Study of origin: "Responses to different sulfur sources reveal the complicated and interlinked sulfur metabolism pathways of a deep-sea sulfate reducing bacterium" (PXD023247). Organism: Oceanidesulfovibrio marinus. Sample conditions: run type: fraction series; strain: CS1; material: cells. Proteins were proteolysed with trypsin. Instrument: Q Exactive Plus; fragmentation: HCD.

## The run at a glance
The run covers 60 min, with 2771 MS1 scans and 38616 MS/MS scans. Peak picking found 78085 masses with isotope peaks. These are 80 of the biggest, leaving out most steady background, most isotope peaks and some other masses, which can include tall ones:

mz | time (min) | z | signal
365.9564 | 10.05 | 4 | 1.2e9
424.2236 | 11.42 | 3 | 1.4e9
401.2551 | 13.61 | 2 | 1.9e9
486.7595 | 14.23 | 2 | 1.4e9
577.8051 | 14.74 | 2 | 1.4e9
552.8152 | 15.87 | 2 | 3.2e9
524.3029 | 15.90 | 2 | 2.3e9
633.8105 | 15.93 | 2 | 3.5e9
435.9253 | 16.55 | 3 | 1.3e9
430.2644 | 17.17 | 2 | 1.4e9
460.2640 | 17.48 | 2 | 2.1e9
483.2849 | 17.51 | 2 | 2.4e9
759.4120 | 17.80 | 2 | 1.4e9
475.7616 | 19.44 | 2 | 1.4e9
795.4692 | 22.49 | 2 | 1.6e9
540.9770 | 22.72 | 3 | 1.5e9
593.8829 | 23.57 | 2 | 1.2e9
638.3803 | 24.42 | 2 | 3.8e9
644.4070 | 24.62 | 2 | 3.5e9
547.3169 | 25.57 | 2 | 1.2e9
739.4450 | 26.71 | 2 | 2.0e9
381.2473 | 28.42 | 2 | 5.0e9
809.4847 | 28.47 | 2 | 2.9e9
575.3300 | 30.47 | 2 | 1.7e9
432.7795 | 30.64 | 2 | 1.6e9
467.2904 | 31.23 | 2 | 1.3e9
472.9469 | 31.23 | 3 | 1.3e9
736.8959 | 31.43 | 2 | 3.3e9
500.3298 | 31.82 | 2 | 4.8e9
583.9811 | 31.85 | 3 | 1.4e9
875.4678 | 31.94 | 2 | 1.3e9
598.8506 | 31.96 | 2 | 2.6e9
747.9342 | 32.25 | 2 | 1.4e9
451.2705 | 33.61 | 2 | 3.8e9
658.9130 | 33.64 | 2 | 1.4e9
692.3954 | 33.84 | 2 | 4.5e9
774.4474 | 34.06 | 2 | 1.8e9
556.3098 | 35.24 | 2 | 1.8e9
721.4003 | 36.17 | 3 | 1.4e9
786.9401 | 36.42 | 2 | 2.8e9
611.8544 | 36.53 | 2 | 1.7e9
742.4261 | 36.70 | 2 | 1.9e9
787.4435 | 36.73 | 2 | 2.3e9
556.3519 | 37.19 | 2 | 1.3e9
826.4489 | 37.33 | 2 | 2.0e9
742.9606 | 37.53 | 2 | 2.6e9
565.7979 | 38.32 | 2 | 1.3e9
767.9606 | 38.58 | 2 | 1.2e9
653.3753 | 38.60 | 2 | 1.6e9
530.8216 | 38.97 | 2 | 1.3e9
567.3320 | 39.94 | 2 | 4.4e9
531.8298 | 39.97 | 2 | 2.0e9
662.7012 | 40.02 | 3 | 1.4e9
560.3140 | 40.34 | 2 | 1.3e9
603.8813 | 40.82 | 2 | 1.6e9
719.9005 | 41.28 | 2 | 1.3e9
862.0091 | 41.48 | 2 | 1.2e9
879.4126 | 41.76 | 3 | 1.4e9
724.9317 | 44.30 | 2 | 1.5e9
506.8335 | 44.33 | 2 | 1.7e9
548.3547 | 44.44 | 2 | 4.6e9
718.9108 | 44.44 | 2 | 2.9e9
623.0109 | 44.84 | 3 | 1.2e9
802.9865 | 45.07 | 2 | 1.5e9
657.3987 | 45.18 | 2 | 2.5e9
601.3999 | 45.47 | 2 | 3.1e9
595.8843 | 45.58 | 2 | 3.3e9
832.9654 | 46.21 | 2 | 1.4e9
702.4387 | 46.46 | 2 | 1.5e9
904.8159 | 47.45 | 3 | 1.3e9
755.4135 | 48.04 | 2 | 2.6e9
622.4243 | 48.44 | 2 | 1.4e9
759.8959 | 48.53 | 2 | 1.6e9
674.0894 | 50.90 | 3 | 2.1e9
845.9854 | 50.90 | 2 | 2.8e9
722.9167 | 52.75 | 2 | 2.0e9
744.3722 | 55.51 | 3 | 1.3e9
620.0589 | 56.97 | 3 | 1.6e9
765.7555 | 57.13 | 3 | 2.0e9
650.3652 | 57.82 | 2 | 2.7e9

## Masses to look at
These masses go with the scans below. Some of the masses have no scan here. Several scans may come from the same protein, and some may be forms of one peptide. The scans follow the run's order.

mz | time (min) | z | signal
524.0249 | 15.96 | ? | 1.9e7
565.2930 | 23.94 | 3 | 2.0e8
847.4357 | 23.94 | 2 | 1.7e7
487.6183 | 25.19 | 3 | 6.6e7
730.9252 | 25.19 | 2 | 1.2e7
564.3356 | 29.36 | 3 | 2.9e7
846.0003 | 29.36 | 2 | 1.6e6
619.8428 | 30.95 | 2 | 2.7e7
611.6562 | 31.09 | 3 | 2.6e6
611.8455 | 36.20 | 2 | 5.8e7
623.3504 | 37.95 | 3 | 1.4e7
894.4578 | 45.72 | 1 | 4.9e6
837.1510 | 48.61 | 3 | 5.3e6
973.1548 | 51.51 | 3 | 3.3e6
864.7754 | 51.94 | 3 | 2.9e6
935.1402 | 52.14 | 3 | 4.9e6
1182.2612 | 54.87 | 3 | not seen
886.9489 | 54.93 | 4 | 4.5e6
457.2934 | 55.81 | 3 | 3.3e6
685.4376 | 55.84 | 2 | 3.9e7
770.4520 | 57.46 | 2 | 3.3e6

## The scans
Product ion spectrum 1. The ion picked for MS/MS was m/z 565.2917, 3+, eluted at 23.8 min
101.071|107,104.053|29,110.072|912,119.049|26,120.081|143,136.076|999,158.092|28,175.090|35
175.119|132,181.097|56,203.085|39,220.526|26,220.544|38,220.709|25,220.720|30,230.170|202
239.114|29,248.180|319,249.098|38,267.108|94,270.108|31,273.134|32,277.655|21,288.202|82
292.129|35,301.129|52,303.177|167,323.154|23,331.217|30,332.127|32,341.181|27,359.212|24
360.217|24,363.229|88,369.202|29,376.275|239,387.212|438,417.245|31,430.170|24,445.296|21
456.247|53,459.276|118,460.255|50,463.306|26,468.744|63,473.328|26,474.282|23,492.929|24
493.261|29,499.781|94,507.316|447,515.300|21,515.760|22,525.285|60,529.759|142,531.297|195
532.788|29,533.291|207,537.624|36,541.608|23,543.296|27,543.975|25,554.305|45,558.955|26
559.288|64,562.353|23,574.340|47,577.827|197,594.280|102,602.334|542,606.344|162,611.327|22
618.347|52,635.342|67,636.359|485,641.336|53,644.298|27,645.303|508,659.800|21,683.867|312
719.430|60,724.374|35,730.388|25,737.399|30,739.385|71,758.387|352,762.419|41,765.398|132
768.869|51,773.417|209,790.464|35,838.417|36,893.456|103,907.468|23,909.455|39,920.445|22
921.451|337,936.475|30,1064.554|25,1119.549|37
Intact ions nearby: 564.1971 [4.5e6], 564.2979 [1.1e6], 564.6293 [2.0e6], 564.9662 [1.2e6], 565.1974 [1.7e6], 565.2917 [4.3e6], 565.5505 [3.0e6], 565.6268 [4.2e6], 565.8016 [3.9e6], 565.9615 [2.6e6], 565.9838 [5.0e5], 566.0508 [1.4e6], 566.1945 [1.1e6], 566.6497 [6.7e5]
Peptide matches: {"[+229.1629]-EGNDLYHEMK[+229.1629]": 0.99}
Ions assigned: 104.053 Imm-M, 110.072 Imm-H, 136.076 Imm-Y, 230.170 whole tag, 239.114 internal-HE-CO, 249.098 internal-HE-H2O, 267.108 internal-HE, 273.134 internal-YH-CO, 301.129 internal-YH, 331.217 a1+, 359.212 b1+, 376.275 y1+, 387.212 y4++, 430.170 internal-YHE, 468.744 y5++, 507.316 y2+, 525.285 y6++, 529.759 b7++, 559.288 p-H2O+++, 594.280 b8++, 618.347 y3-H2O+, 636.359 y3+, 645.303 b4+, 659.800 b9++, 730.388 a5+, 758.387 b5+, 773.417 y4+, 893.456 a6+, 921.451 b6+, 936.475 y5+

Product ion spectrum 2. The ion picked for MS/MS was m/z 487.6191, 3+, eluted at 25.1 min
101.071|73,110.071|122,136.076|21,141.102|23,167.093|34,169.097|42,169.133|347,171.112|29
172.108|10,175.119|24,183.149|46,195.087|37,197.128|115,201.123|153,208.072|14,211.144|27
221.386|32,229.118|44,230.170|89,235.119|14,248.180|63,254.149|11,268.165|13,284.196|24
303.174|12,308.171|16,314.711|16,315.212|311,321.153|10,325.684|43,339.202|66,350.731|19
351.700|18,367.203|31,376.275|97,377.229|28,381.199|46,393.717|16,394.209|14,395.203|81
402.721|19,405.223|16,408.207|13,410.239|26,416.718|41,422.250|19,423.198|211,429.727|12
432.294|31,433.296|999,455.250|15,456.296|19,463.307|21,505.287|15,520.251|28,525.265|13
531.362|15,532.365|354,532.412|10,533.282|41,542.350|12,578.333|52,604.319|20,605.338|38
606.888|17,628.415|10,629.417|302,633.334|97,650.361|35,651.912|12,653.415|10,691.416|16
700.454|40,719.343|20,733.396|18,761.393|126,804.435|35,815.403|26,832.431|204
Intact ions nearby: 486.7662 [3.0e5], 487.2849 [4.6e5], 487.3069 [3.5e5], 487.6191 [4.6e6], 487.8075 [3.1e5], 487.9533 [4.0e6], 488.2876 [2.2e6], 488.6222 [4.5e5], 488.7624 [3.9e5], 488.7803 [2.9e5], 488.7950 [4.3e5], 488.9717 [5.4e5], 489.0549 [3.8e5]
Peptide matches: {"DLGHPIQAPVGK[+229.1629]": 0.99}
Ions assigned: 101.071 Imm-Q, 110.071 Imm-H, 141.102 internal-AP-CO, 167.093 internal-GH-CO, 169.097 internal-AP, 169.133 internal-PV-CO, 171.112 internal-LG, 183.149 internal-PI-CO, 195.087 internal-GH, 197.128 internal-PV, 201.123 a2+, 211.144 internal-PI, 229.118 b2+, 230.170 whole tag, 235.119 internal-HP, 254.149 internal-PVG, 268.165 internal-APV, 308.171 internal-LGH, 315.212 y4++, 339.202 internal-PIQ, 350.731 y5++, 376.275 y1+, 381.199 b7++, 395.203 a4+, 405.223 internal-LGHP, 408.207 b8-NH3++, 410.239 internal-PIQA, 416.718 b8++, 423.198 b4+, 433.296 y2+, 520.251 b5+, 532.365 y3+, 605.338 a6+, 629.417 y4+, 633.334 b6+, 700.454 y5+, 733.396 a7+, 761.393 b7+, 804.435 a8+, 815.403 b8-NH3+, 832.431 b8+

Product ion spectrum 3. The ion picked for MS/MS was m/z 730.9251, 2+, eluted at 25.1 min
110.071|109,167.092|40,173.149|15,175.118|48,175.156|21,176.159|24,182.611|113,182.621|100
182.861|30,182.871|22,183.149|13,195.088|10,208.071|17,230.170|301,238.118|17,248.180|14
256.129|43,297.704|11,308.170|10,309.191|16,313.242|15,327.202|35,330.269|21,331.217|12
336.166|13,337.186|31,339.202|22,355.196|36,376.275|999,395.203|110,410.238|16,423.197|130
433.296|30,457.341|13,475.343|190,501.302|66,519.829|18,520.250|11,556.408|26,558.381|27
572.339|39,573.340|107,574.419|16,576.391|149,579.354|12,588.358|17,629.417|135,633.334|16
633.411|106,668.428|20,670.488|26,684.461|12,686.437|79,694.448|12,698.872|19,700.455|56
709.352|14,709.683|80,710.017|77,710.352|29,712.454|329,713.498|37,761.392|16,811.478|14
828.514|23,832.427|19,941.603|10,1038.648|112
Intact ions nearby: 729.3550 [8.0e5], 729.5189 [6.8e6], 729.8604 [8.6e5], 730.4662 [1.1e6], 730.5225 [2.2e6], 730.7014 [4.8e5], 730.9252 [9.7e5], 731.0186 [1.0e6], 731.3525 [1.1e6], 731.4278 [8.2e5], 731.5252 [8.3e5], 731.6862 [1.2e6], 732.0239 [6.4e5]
The same neutral mass as scan 2, in a different charge state and at about the same time. Recurring here: that scan's b5+, b6+, b7+, b8+, y1+, y2+, y4+ and y5+.
Peptide matches: {"DLGHPIQAPVGK[+229.1629]": 0.99}
Ions assigned: 110.071 Imm-H, 230.170 whole tag, 308.170 internal-LGH, 339.202 internal-PIQ, 376.275 y1+, 395.203 a4+, 410.238 internal-PIQA, 423.197 b4+, 433.296 y2+, 519.829 y8++, 520.250 b5+, 588.358 y9++, 629.417 y4+, 633.334 b6+, 700.455 y5+, 761.392 b7+, 811.478 y6-NH3+, 828.514 y6+, 832.427 b8+, 941.603 y7+, 1038.648 y8+

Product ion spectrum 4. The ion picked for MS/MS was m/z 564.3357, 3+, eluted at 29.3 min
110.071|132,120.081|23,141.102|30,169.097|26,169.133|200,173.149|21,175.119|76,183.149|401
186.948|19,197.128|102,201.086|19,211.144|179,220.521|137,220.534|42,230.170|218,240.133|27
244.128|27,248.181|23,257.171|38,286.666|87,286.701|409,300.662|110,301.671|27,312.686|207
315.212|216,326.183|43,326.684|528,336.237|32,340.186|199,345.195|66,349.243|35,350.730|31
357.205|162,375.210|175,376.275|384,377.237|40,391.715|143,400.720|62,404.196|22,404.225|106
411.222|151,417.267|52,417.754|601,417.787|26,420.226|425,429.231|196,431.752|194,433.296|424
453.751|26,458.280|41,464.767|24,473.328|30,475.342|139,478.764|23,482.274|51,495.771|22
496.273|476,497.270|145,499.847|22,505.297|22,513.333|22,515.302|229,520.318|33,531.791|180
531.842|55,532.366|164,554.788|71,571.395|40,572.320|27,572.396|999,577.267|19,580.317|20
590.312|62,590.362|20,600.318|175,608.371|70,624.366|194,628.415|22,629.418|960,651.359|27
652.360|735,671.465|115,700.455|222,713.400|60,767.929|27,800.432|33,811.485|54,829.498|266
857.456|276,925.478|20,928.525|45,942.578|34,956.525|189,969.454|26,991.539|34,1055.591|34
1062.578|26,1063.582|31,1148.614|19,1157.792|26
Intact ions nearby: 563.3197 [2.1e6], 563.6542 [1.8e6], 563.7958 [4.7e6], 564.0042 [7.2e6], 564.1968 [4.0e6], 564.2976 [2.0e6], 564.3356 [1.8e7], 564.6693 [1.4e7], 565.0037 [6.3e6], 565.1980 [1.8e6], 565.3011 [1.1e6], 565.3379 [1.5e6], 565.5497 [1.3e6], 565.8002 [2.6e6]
Relative to scan 3, this peptide measures about 230.15 Da heavier. Shared peaks include scan 3's y1+, y2+, y4+ and y5+. Moved by the same mass: that scan's b7+ to 991.539, b8+ to 1062.578.
Peptide matches: {"[+229.1629]-DLGHPIQ[+0.9840]APVGK[+229.1629]": 0.99}
Ions assigned: 110.071 Imm-H, 141.102 internal-AP-CO, 169.097 internal-AP, 169.133 internal-PV-CO, 183.149 internal-PI-CO, 197.128 internal-PV, 201.086 internal-Q[+0.9840]A, 211.144 internal-PI, 230.170 whole tag, 315.212 y4++, 326.684 b4++, 340.186 internal-PIQ[+0.9840], 345.195 b1+, 350.730 y5++, 375.210 b5++, 376.275 y1+, 411.222 internal-PIQ[+0.9840]A, 431.752 b6++, 433.296 y2+, 458.280 b2+, 496.273 b7++, 515.302 b3+, 520.318 y8++, 531.791 b8++, 532.366 y3+, 580.317 b9++, 624.366 a4+, 629.418 y4+, 652.360 b4+, 700.455 y5+, 829.498 y6+, 942.578 y7+, 991.539 b7+, 1062.578 b8+, 1063.582 b8+ isotope

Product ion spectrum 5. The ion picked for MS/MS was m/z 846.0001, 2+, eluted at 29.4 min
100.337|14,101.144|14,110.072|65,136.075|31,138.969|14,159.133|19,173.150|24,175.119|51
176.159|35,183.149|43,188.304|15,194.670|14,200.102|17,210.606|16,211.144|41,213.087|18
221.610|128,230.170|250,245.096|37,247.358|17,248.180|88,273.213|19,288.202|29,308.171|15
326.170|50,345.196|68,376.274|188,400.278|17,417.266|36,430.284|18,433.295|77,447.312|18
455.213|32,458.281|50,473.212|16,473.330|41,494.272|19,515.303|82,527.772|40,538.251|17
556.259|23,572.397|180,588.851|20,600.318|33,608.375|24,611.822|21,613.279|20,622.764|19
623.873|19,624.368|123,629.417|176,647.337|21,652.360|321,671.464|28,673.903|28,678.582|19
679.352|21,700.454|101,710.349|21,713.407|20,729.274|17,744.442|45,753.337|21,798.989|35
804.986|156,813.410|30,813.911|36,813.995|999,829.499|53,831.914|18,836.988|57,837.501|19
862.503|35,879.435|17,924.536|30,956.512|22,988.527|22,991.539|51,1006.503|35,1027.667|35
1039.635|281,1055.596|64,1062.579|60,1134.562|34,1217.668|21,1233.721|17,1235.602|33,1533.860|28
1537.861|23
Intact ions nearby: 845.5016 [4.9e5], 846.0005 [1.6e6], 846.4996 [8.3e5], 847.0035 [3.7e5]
Same neutral mass as scan 4, in a different charge state and at about the same time. The peaks in common include scan 4's b4+, b7+, b8+, y1+, y2+, y4+, y5+ and y6+.
Peptide matches: {"[+229.1629]-DLGHPIQ[+0.9840]APVGK[+229.1629]": 0.99}
Ions assigned: 110.072 Imm-H, 230.170 whole tag, 308.171 internal-LGH, 345.196 b1+, 376.274 y1+, 430.284 a2+, 433.295 y2+, 458.281 b2+, 515.303 b3+, 588.851 y9++, 624.368 a4+, 629.417 y4+, 652.360 b4+, 673.903 y11++, 700.454 y5+, 829.499 y6+, 836.988 p-H2O++, 862.503 b6+, 991.539 b7+, 1039.635 y8+, 1062.579 b8+, 1233.721 y10+

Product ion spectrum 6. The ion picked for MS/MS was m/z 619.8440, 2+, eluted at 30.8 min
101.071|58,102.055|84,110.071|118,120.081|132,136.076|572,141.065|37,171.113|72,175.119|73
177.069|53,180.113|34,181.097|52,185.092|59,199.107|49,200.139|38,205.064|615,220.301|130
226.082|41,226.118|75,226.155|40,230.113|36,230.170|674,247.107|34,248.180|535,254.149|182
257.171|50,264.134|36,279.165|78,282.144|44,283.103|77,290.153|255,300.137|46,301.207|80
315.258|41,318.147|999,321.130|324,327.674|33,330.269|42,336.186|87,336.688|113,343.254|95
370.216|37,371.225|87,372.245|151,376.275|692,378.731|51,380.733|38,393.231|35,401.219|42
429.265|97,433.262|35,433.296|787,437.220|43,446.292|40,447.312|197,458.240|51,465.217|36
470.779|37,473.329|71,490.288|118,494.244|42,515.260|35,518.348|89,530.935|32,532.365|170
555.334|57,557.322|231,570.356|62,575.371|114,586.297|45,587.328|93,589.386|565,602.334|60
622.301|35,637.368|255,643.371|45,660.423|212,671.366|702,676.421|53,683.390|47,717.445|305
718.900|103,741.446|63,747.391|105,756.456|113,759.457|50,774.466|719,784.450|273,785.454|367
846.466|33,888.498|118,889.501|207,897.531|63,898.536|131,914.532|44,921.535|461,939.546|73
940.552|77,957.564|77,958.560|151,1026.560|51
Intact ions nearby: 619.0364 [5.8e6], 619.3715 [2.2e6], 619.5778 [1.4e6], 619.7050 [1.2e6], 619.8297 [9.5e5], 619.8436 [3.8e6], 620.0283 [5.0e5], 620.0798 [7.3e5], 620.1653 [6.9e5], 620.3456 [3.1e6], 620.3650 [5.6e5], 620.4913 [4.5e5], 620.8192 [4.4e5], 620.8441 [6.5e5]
Peptide matches: {"M[+15.9949]GLFGGAGVGK[+229.1629]": 0.99}
Ions assigned: 120.081 Imm-F, 141.065 b2-CH4SO+, 177.069 a2+, 205.064 b2+, 230.170 whole tag, 254.149 b3-CH4SO+, 290.153 a3+, 300.137 b3-H2O+, 318.147 b3+, 376.275 y1+, 401.219 b4-CH4SO+, 433.296 y2+, 437.220 a4+, 458.240 b5-CH4SO+, 465.217 b4+, 515.260 b6-CH4SO+, 532.365 y3+, 586.297 b7-CH4SO+, 589.386 y4+, 660.423 y5+, 717.445 y6+, 774.466 y7+, 921.535 y8+

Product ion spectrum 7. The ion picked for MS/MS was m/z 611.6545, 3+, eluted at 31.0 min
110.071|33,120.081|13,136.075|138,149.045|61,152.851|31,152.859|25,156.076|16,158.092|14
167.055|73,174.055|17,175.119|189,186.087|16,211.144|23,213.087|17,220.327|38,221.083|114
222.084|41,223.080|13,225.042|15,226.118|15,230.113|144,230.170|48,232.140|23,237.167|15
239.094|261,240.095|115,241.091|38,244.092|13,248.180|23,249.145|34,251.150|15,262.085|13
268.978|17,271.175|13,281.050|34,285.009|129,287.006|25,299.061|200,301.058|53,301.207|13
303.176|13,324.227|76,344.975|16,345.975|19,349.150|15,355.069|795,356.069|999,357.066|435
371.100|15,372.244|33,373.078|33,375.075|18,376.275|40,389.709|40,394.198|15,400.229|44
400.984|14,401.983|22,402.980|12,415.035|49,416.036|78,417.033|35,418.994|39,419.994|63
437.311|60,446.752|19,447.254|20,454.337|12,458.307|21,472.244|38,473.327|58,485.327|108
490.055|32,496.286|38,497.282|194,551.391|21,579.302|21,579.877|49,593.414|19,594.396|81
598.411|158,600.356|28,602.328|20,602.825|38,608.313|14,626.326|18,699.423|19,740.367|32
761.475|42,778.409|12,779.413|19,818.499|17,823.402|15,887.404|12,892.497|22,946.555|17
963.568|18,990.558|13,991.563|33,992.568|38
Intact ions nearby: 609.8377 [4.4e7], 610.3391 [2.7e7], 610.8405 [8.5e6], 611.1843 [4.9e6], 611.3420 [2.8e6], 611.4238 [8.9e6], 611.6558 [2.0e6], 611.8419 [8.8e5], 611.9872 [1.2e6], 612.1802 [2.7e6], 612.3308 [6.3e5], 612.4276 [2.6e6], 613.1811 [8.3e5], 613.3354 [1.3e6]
Peptide matches: {"[+229.1629]-AALIYGQM[+15.9949]NEPPGAR": 0.99}
Ions assigned: 136.075 Imm-Y, 158.092 y1-NH3+, 175.119 y1+, 230.170 whole tag, 249.145 y5++, 301.207 b1+, 303.176 y3+, 372.244 b2+, 400.229 y4+, 485.327 b3+, 497.282 y5+, 598.411 b4+, 608.313 y6-H2O+, 626.326 y6+, 740.367 y7+, 761.475 b5+, 818.499 b6+, 823.402 y8-CH4SO+, 887.404 y8+, 946.555 b7+

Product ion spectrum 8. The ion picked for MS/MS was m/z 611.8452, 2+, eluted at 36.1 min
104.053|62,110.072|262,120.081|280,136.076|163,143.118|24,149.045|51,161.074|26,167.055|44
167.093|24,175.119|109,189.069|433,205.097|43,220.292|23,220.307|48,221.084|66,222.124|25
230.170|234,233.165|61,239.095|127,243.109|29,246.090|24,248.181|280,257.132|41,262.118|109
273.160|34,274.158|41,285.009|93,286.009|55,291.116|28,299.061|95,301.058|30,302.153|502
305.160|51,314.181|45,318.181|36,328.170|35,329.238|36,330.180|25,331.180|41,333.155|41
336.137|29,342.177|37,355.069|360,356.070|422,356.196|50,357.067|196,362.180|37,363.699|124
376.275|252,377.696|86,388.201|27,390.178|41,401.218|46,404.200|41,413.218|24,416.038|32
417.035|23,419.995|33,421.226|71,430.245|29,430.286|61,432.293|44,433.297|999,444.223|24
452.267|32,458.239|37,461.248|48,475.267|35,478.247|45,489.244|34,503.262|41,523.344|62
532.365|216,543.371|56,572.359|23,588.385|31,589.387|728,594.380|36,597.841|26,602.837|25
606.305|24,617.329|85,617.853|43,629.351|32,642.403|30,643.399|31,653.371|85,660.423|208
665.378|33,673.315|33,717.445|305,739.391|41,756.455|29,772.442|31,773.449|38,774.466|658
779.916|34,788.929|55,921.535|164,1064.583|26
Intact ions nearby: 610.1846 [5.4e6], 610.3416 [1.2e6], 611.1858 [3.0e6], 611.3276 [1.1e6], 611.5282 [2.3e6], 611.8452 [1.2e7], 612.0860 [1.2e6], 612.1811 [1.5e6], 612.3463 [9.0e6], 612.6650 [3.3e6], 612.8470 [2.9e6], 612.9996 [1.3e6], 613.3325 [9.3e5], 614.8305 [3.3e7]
Relative to scan 6, this peptide measures about 16.00 Da lighter. Shared peaks include that scan's y1+, y2+, y3+, y4+, y5+, y6+, y7+ and y8+. Shifted by that mass: scan 6's b2+ to 189.069, b3+ to 302.153.
Peptide matches: {"MGLFGGAGVGK[+229.1629]": 0.99}
Ions assigned: 104.053 Imm-M, 120.081 Imm-F, 161.074 a2+, 189.069 b2+, 205.097 internal-FG, 230.170 whole tag, 243.109 internal-GGAG, 262.118 internal-FGG, 274.158 a3+, 302.153 b3+, 318.181 internal-GLF, 333.155 internal-FGGA, 376.275 y1+, 433.297 y2+, 532.365 y3+, 572.359 y4-NH3+, 589.387 y4+, 602.837 p-H2O++, 643.399 y5-NH3+, 660.423 y5+, 673.315 b8-H2O+, 717.445 y6+, 774.466 y7+, 921.535 y8+

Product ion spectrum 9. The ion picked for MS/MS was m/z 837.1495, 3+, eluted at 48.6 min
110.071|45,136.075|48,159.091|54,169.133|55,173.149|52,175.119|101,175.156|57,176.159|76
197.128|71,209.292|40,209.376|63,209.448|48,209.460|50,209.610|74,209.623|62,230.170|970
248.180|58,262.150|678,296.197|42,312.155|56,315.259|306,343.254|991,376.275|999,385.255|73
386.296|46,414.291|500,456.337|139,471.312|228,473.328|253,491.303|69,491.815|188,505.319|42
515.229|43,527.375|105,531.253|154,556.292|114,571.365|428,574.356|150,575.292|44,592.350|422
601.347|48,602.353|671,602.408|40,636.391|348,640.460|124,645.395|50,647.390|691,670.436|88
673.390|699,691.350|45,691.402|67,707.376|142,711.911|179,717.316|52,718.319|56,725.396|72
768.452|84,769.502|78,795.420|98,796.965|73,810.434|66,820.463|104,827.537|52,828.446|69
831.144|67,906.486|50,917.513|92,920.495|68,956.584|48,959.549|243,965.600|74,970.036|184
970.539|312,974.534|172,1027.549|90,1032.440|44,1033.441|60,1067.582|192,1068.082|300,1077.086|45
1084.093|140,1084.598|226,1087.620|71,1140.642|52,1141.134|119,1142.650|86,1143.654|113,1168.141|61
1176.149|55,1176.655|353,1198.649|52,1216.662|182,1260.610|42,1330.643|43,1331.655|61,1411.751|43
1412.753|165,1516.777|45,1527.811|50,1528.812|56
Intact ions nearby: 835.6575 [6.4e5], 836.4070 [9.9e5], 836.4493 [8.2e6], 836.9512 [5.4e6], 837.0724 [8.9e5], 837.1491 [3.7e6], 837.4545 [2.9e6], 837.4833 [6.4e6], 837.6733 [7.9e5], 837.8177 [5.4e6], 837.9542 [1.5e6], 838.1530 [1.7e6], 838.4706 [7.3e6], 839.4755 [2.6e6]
Peptide matches: {"[+229.1629]-IIN[+0.9840]VVGRPVDELGPIDTDK[+229.1629]": 0.99}
Ions assigned: 169.133 internal-PV-CO, 197.128 internal-PV, 230.170 whole tag, 312.155 internal-PVD, 315.259 a1+, 343.254 b1+, 376.275 y1+, 456.337 b2+, 491.303 y2+, 491.815 b7++, 571.365 b3+, 592.350 y3+, 647.390 b10++, 670.436 b4+, 707.376 y4+, 711.911 b11++, 768.452 b12++, 769.502 b5+, 796.965 b13++, 820.463 y5+, 831.144 p-H2O+++, 917.513 y6+, 920.495 y15++, 959.549 b16++, 965.600 b7-NH3+, 970.036 y16++, 970.539 y16++ isotope, 974.534 y7+, 1027.549 y17++, 1067.582 b18++, 1068.082 b18++ isotope, 1084.093 y18++, 1084.598 y18++ isotope, 1087.620 y8+, 1198.649 y9-H2O+, 1216.662 y9+, 1412.753 y11-H2O+, 1527.811 y12+, 1528.812 y12+ isotope

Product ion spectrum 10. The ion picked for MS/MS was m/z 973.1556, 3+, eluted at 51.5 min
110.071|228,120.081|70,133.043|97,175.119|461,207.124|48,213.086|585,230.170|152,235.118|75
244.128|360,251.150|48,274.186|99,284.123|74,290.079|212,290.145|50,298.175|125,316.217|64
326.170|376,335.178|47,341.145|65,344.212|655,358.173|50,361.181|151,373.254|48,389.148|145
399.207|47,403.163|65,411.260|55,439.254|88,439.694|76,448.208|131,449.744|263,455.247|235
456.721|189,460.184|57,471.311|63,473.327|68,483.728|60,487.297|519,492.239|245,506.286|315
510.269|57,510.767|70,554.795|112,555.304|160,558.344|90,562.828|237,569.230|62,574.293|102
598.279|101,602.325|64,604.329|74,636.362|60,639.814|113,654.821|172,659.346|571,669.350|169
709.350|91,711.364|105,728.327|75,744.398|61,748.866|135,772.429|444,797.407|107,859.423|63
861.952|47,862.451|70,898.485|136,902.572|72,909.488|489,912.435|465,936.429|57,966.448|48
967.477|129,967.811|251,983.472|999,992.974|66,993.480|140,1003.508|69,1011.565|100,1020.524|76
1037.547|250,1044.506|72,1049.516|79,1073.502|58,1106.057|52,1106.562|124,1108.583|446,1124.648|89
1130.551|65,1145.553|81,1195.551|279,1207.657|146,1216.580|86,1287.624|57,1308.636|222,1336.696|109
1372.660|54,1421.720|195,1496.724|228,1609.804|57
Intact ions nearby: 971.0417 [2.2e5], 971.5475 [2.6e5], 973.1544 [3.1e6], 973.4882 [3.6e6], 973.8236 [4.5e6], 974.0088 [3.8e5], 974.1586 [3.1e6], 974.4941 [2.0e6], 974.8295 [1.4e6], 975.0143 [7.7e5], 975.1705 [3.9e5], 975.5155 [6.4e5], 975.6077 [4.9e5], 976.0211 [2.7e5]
Peptide matches: {"[+229.1629]-NPNNQDAPDLIC[+57.0215]EVAQHLGDNVVR": 0.99}
Ions assigned: 110.071 Imm-H, 133.043 Imm-C(cam), 175.119 y1+, 213.086 internal-PD, 230.170 whole tag, 251.150 internal-HL, 274.186 y2+, 284.123 internal-DAP, 290.079 internal-C[+57.0215]E, 316.217 a1+, 326.170 internal-PDL, 344.212 b1+, 373.254 y3+, 389.148 internal-C[+57.0215]EV, 403.163 internal-IC[+57.0215]E, 439.254 internal-PDLI, 455.247 y8++, 460.184 internal-C[+57.0215]EVA, 487.297 y4+, 510.269 y9-H2O++, 510.767 y9-NH3++, 554.795 y10++, 555.304 b3+, 569.230 internal-PNNQD, 602.325 y5+, 604.329 y11++, 659.346 y6+, 669.350 b4+, 728.327 internal-PDLIC[+57.0215]E, 748.866 y13++, 772.429 y7+, 797.407 b5+, 861.952 y15++, 862.451 y15++ isotope, 909.488 y8+, 912.435 b6+, 966.448 b7-NH3+, 967.477 p-NH3+++, 967.811 p-NH3+++ isotope, 983.472 b7+, 1003.508 y18++, 1020.524 y9-NH3+, 1037.547 y9+, 1073.502 b17++, 1108.583 y10+, 1195.551 b9+, 1207.657 y11+, 1287.624 y23++, 1308.636 b10+, 1336.696 y12+, 1421.720 b11+, 1496.724 y13+, 1609.804 y14+

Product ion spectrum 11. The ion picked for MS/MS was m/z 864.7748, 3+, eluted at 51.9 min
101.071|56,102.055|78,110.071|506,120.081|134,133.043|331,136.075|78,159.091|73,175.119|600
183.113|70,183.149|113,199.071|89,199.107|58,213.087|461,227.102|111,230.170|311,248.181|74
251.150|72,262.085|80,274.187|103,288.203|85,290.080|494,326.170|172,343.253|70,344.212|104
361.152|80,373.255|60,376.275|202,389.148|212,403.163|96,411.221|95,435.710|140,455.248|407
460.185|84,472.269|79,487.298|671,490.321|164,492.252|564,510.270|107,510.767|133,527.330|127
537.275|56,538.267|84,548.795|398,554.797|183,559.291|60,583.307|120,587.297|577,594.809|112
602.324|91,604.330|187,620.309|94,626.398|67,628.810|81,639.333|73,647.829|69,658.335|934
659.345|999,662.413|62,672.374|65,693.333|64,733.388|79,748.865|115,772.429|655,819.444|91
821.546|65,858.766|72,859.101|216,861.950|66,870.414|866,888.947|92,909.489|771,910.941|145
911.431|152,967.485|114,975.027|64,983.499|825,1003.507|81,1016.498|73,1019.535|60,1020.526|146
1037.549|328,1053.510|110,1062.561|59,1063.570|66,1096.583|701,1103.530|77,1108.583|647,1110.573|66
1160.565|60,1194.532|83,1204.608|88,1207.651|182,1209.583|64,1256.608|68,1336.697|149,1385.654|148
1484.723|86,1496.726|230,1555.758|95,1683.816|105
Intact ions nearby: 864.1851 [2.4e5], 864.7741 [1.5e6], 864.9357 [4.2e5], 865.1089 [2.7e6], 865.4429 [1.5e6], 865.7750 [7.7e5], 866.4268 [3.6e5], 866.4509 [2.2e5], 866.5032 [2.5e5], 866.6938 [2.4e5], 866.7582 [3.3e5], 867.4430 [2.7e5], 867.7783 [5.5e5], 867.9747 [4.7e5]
Against scan 10, the neutral mass is about 325.14 Da lighter. The peaks in common include that scan's y10++, y11+, y11++, y12+, y13+, y13++, y15++ and y18++. Moved by the same mass: that scan's b5+ to 472.269 (b2+ here), b6+ to 587.297 (b3+ here), b7+ to 658.335 (b4+ here), b9+ to 870.414 (b6+ here), b10+ to 983.499 (b7+ here).
Peptide matches: {"[+229.1629]-NQDAPDLIC[+57.0215]EVAQHLGDNVVR": 0.99}
Ions assigned: 101.071 Imm-Q, 102.055 Imm-E, 110.071 Imm-H, 133.043 Imm-C(cam), 175.119 y1+, 213.087 internal-PD, 230.170 whole tag, 251.150 internal-HL, 262.085 internal-C[+57.0215]E-CO, 274.187 y2+, 290.080 internal-C[+57.0215]E, 326.170 internal-PDL, 344.212 b1+, 373.255 y3+, 389.148 internal-C[+57.0215]EV, 403.163 internal-IC[+57.0215]E, 455.248 y8++, 460.185 internal-C[+57.0215]EVA, 472.269 b2+, 487.298 y4+, 510.270 y9-H2O++, 510.767 y9-NH3++, 554.797 y10++, 587.297 b3+, 602.324 y5+, 604.330 y11++, 658.335 b4+, 659.345 y6+, 748.865 y13++, 772.429 y7+, 858.766 p-H2O+++, 859.101 p-NH3+++, 861.950 y15++, 870.414 b6+, 909.489 y8+, 910.941 b14++, 967.485 b15++, 983.499 b7+, 1003.507 y18++, 1019.535 y9-H2O+, 1020.526 y9-NH3+, 1037.549 y9+, 1053.510 b17++, 1096.583 b8+, 1108.583 y10+, 1207.651 y11+, 1256.608 b9+, 1336.697 y12+, 1385.654 b10+, 1484.723 b11+, 1496.726 y13+, 1555.758 b12+, 1683.816 b13+

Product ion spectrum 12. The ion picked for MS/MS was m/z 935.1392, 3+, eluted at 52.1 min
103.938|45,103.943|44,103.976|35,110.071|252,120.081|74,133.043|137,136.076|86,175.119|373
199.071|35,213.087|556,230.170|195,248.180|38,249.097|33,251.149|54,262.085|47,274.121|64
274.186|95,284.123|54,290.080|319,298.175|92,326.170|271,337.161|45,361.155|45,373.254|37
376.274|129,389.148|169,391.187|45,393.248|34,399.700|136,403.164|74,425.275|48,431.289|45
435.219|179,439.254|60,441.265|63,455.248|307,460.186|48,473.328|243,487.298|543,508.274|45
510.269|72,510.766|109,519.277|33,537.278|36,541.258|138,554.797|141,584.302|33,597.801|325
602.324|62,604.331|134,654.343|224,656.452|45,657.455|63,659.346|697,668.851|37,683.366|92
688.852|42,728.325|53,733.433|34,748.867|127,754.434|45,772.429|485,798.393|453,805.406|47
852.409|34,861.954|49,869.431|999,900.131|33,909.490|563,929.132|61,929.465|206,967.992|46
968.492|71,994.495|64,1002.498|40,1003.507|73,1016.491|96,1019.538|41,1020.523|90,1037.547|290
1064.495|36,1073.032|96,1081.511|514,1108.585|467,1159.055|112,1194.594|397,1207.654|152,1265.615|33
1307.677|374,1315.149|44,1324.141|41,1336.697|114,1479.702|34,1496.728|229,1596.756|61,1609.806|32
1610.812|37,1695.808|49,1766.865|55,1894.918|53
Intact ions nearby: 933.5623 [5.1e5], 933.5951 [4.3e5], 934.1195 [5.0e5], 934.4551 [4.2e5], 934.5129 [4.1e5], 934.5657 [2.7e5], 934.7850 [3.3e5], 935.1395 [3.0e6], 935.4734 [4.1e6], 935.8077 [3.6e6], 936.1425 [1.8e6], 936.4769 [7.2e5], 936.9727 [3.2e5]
Against scan 10, the neutral mass is about 114.05 Da lighter. The peaks in common include that scan's y11+, y11++, y12+, y13+, y13++, y14+, y15++ and y18++. Shifted by that mass: scan 10's b3+ to 441.265 (b2+ here), b5+ to 683.366 (b4+ here), b6+ to 798.393 (b5+ here), b7+ to 869.431 (b6+ here), b9+ to 1081.511 (b8+ here).
Peptide matches: {"[+229.1629]-PNNQDAPDLIC[+57.0215]EVAQHLGDNVVR": 0.99}
Ions assigned: 110.071 Imm-H, 133.043 Imm-C(cam), 175.119 y1+, 213.087 internal-PD, 230.170 whole tag, 251.149 internal-HL, 262.085 internal-C[+57.0215]E-CO, 274.121 internal-IC[+57.0215], 274.186 y2+, 284.123 internal-DAP, 290.080 internal-C[+57.0215]E, 326.170 internal-PDL, 337.161 internal-AQH, 373.254 y3+, 389.148 internal-C[+57.0215]EV, 403.164 internal-IC[+57.0215]E, 439.254 internal-PDLI, 441.265 b2+, 455.248 y8++, 460.186 internal-C[+57.0215]EVA, 487.298 y4+, 510.269 y9-H2O++, 510.766 y9-NH3++, 519.277 y9++, 554.797 y10++, 602.324 y5+, 604.331 y11++, 659.346 y6+, 668.851 y12++, 683.366 b4+, 728.325 internal-PDLIC[+57.0215]E, 748.867 y13++, 772.429 y7+, 798.393 b5+, 805.406 y14++, 852.409 b6-NH3+, 861.954 y15++, 869.431 b6+, 909.490 y8+, 929.132 p-H2O+++, 929.465 p-NH3+++, 967.992 y17++, 968.492 y17++ isotope, 994.495 y18-H2O++, 1003.507 y18++, 1016.491 b16++, 1019.538 y9-H2O+, 1020.523 y9-NH3+, 1037.547 y9+, 1073.032 b17++, 1081.511 b8+, 1108.585 y10+, 1159.055 b19++, 1194.594 b9+, 1207.654 y11+, 1265.615 b21++, 1307.677 b10+, 1315.149 b22++, 1336.697 y12+, 1479.702 y13-NH3+, 1496.728 y13+, 1596.756 b12+, 1609.806 y14+, 1610.812 y14+ isotope, 1695.808 b13+, 1766.865 b14+, 1894.918 b15+

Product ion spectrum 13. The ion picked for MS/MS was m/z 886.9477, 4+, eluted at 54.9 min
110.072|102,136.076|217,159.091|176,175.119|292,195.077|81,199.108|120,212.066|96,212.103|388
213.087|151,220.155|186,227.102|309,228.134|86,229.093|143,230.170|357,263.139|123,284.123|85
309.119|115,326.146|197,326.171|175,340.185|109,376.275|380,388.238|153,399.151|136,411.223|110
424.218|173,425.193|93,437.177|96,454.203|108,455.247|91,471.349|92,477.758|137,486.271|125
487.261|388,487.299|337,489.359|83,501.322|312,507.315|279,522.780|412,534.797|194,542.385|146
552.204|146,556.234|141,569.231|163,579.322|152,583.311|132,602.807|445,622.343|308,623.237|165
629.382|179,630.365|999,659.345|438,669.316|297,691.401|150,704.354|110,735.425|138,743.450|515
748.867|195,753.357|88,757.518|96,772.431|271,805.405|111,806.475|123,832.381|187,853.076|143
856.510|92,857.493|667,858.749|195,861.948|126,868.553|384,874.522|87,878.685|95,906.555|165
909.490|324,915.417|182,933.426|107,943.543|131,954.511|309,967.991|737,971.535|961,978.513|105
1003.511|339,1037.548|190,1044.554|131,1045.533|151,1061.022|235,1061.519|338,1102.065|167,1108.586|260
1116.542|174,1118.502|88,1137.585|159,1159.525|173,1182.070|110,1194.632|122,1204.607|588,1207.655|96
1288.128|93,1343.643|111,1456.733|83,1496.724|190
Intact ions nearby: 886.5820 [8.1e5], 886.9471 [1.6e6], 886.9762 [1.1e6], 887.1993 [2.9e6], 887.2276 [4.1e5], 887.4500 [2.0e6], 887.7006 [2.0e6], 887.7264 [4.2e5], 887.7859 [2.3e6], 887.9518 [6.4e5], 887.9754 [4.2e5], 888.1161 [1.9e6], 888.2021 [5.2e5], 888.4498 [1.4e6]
Against scan 10, the neutral mass is about 627.32 Da heavier. Recurring here: scan 10's y8++, y9+, y10+, y11+, y13+, y13++, y15++ and y18++. Shifted by that mass: scan 10's b1+ to 971.535 (b7+ here).
Peptide matches: {"[+229.1629]-SALEINNPNNQDAPDLIC[+57.0215]EVAQHLGDNVVR": 0.99}
Ions assigned: 110.072 Imm-H, 175.119 y1+, 212.103 internal-NP, 213.087 internal-PD, 228.134 internal-IN, 229.093 internal-NN, 230.170 whole tag, 284.123 internal-DAP, 326.146 internal-NNP, 326.171 internal-PDL, 388.238 b2+, 399.151 internal-DAPD, 454.203 internal-PNNQ, 455.247 y8++, 487.299 y4+, 501.322 b3+, 569.231 internal-PNNQD, 630.365 b4+, 659.345 y6+, 743.450 b5+, 748.867 y13++, 772.431 y7+, 805.405 y14++, 857.493 b6+, 858.749 y23+++, 861.948 y15++, 909.490 y8+, 943.543 a7+, 954.511 b7-NH3+, 967.991 y17++, 971.535 b7+, 1003.511 y18++, 1037.548 y9+, 1061.022 y19++, 1061.519 y19++ isotope, 1108.586 y10+, 1116.542 y20-NH3++, 1182.070 y21++, 1207.655 y11+, 1496.724 y13+

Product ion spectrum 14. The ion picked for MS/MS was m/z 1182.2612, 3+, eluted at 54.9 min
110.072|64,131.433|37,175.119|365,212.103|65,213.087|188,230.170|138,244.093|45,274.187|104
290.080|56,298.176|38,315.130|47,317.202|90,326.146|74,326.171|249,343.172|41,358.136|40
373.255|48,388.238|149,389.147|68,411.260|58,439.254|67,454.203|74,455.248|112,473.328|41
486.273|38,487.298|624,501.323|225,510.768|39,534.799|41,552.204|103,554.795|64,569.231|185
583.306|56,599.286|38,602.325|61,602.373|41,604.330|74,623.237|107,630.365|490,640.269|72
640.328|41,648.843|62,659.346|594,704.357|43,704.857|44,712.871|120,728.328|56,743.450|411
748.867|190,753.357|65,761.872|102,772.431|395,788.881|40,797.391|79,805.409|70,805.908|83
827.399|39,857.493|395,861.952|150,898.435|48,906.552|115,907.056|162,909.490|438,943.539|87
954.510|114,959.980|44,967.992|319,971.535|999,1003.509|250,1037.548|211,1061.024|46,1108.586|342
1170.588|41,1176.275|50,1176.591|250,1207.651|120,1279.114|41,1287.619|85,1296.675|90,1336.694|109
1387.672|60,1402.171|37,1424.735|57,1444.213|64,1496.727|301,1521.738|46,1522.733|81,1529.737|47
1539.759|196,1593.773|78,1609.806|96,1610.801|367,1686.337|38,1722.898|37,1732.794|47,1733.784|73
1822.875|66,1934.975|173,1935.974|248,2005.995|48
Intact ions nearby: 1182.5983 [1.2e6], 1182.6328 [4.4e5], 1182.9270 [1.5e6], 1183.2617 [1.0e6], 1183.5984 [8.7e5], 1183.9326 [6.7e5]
Same neutral mass as scan 13, in a different charge state and at about the same time. Recurring here: scan 13's y11+, y13+, y13++, y14++, y15++, y17++, y18++ and y19++.
Peptide matches: {"[+229.1629]-SALEINNPNNQDAPDLIC[+57.0215]EVAQHLGDNVVR": 0.99}
Ions assigned: 110.072 Imm-H, 175.119 y1+, 212.103 internal-NP, 213.087 internal-PD, 230.170 whole tag, 244.093 internal-QD, 274.187 y2+, 290.080 internal-C[+57.0215]E, 315.130 internal-QDA, 317.202 b1+, 326.146 internal-NNP, 326.171 internal-PDL, 358.136 internal-NQD, 373.255 y3+, 388.238 b2+, 389.147 internal-C[+57.0215]EV, 439.254 internal-PDLI, 454.203 internal-PNNQ, 455.248 y8++, 473.328 a3+, 487.298 y4+, 501.323 b3+, 510.768 y9-NH3++, 554.795 y10++, 569.231 internal-PNNQD, 599.286 internal-PDLIC[+57.0215], 602.325 y5+, 602.373 a4+, 604.330 y11++, 630.365 b4+, 640.269 internal-PNNQDA, 659.346 y6+, 728.328 internal-PDLIC[+57.0215]E, 743.450 b5+, 748.867 y13++, 772.431 y7+, 805.409 y14++, 805.908 y14++ isotope, 857.493 b6+, 861.952 y15++, 909.490 y8+, 943.539 a7+, 954.510 b7-NH3+, 967.992 y17++, 971.535 b7+, 1003.509 y18++, 1037.548 y9+, 1061.024 y19++, 1108.586 y10+, 1176.591 p-NH3+++, 1207.651 y11+, 1279.114 y23-NH3++, 1287.619 y23++, 1296.675 b10+, 1336.694 y12+, 1424.735 b11+, 1496.727 y13+, 1521.738 b12-H2O+, 1522.733 y27++, 1529.737 b26++, 1539.759 b12+, 1593.773 b13-NH3+, 1609.806 y14+, 1610.801 b13+, 1722.898 y15+, 1822.875 b15+, 1934.975 y17+, 1935.974 b16+, 2005.995 y18+

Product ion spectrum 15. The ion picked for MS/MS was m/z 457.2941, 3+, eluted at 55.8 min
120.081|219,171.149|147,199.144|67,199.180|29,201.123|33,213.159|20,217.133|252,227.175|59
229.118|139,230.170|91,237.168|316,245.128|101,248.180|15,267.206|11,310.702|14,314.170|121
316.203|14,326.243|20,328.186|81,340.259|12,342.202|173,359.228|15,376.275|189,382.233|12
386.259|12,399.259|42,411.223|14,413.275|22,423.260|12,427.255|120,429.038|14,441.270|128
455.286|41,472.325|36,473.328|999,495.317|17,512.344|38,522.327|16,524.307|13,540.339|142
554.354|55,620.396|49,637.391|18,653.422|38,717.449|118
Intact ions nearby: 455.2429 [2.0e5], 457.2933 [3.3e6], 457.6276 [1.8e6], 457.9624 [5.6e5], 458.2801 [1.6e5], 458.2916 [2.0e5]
Peptide matches: {"VVDLLIPFPK[+229.1629]": 0.99}
Ions assigned: 120.081 Imm-F, 171.149 a2+, 199.144 b2+, 199.180 internal-LL-CO, 201.123 internal-DL-CO, 217.133 internal-PF-CO, 227.175 internal-LL, 229.118 internal-DL, 230.170 whole tag, 237.168 y2++, 245.128 internal-PF, 310.702 y3++, 314.170 b3+, 328.186 internal-VDL, 340.259 internal-LLI, 342.202 internal-DLL, 359.228 y4++, 376.275 y1+, 399.259 a4+, 427.255 b4+, 441.270 internal-VDLL, 455.286 internal-DLLI, 473.328 y2+, 512.344 a5+, 522.327 b5-H2O+, 540.339 b5+, 620.396 y3+, 653.422 b6+, 717.449 y4+

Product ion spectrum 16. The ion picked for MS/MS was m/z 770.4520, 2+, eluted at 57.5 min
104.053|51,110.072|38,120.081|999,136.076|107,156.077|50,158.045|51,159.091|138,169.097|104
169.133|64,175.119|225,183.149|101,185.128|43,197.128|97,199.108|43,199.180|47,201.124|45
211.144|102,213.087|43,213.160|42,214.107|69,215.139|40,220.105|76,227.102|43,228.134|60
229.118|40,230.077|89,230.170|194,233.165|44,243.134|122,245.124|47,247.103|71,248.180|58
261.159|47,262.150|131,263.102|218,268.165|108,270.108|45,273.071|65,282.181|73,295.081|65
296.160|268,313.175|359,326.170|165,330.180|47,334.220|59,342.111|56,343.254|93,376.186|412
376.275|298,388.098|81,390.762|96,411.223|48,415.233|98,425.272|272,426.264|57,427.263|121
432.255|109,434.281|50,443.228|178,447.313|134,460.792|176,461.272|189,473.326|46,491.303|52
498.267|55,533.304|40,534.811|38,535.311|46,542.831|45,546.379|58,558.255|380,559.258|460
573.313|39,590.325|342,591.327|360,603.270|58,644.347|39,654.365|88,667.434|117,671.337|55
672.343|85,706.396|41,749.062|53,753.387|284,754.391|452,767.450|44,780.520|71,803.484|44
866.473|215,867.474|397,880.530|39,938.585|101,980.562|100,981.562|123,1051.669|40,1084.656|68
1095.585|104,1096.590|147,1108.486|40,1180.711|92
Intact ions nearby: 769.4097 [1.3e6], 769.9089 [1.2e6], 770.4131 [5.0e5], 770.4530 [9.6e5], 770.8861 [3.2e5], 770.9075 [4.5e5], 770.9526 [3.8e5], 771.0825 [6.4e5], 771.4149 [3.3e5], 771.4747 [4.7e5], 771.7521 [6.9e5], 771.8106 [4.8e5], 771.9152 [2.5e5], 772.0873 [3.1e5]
Peptide matches: {"[+229.1629]-LPNILSALEINN": 0.65, "other": 0.35}
Ions assigned: 230.077 y2-NH3+, 230.170 whole tag, 247.103 y2+, 343.254 b1+, 667.434 b4+, 780.520 b5+, 938.585 b7+, 1051.669 b8+, 1180.711 b9+

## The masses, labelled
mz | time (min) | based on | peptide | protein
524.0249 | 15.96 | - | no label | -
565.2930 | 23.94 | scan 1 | [+229.1629]-EGNDLYHEMK[+229.1629] | atpD
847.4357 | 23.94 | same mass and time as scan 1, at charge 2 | [+229.1629]-EGNDLYHEMK[+229.1629] | atpD
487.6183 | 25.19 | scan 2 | DLGHPIQAPVGK[+229.1629] | atpD
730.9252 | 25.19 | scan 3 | DLGHPIQAPVGK[+229.1629] | atpD
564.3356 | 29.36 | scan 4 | [+229.1629]-DLGHPIQ[+0.9840]APVGK[+229.1629] | atpD
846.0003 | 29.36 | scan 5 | [+229.1629]-DLGHPIQ[+0.9840]APVGK[+229.1629] | atpD
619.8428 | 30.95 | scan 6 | M[+15.9949]GLFGGAGVGK[+229.1629] | atpD
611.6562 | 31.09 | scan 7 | [+229.1629]-AALIYGQM[+15.9949]NEPPGAR | atpD
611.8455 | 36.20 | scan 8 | MGLFGGAGVGK[+229.1629] | atpD
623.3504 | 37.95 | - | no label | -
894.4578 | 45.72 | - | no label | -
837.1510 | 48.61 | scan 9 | [+229.1629]-IIN[+0.9840]VVGRPVDELGPIDTDK[+229.1629] | atpD
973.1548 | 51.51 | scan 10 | [+229.1629]-NPNNQDAPDLIC[+57.0215]EVAQHLGDNVVR | atpD
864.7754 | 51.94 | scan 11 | [+229.1629]-NQDAPDLIC[+57.0215]EVAQHLGDNVVR | atpD
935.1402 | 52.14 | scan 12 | [+229.1629]-PNNQDAPDLIC[+57.0215]EVAQHLGDNVVR | atpD
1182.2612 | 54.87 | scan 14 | [+229.1629]-SALEINNPNNQDAPDLIC[+57.0215]EVAQHLGDNVVR | atpD
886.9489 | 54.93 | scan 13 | [+229.1629]-SALEINNPNNQDAPDLIC[+57.0215]EVAQHLGDNVVR | atpD
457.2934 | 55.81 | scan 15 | VVDLLIPFPK[+229.1629] | atpD
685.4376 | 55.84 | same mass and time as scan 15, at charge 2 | VVDLLIPFPK[+229.1629] | atpD
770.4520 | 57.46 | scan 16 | [+229.1629]-LPNILSALEINN (uncertain) | atpD, if the peptide is right

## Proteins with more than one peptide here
- Scans 1, 2, 3, 4, 5, 6, 7, 8, 9, 10, 11, 12, 13, 14 and 15: 10 peptides of ATP synthase subunit beta (atpD, A0A6P1ZNR4). These scans cover residues 30-59, 77-88, 94-112, 139-148, 152-162, 192-201 and 209-223 of its 471 residues. Scan 16 may belong here too.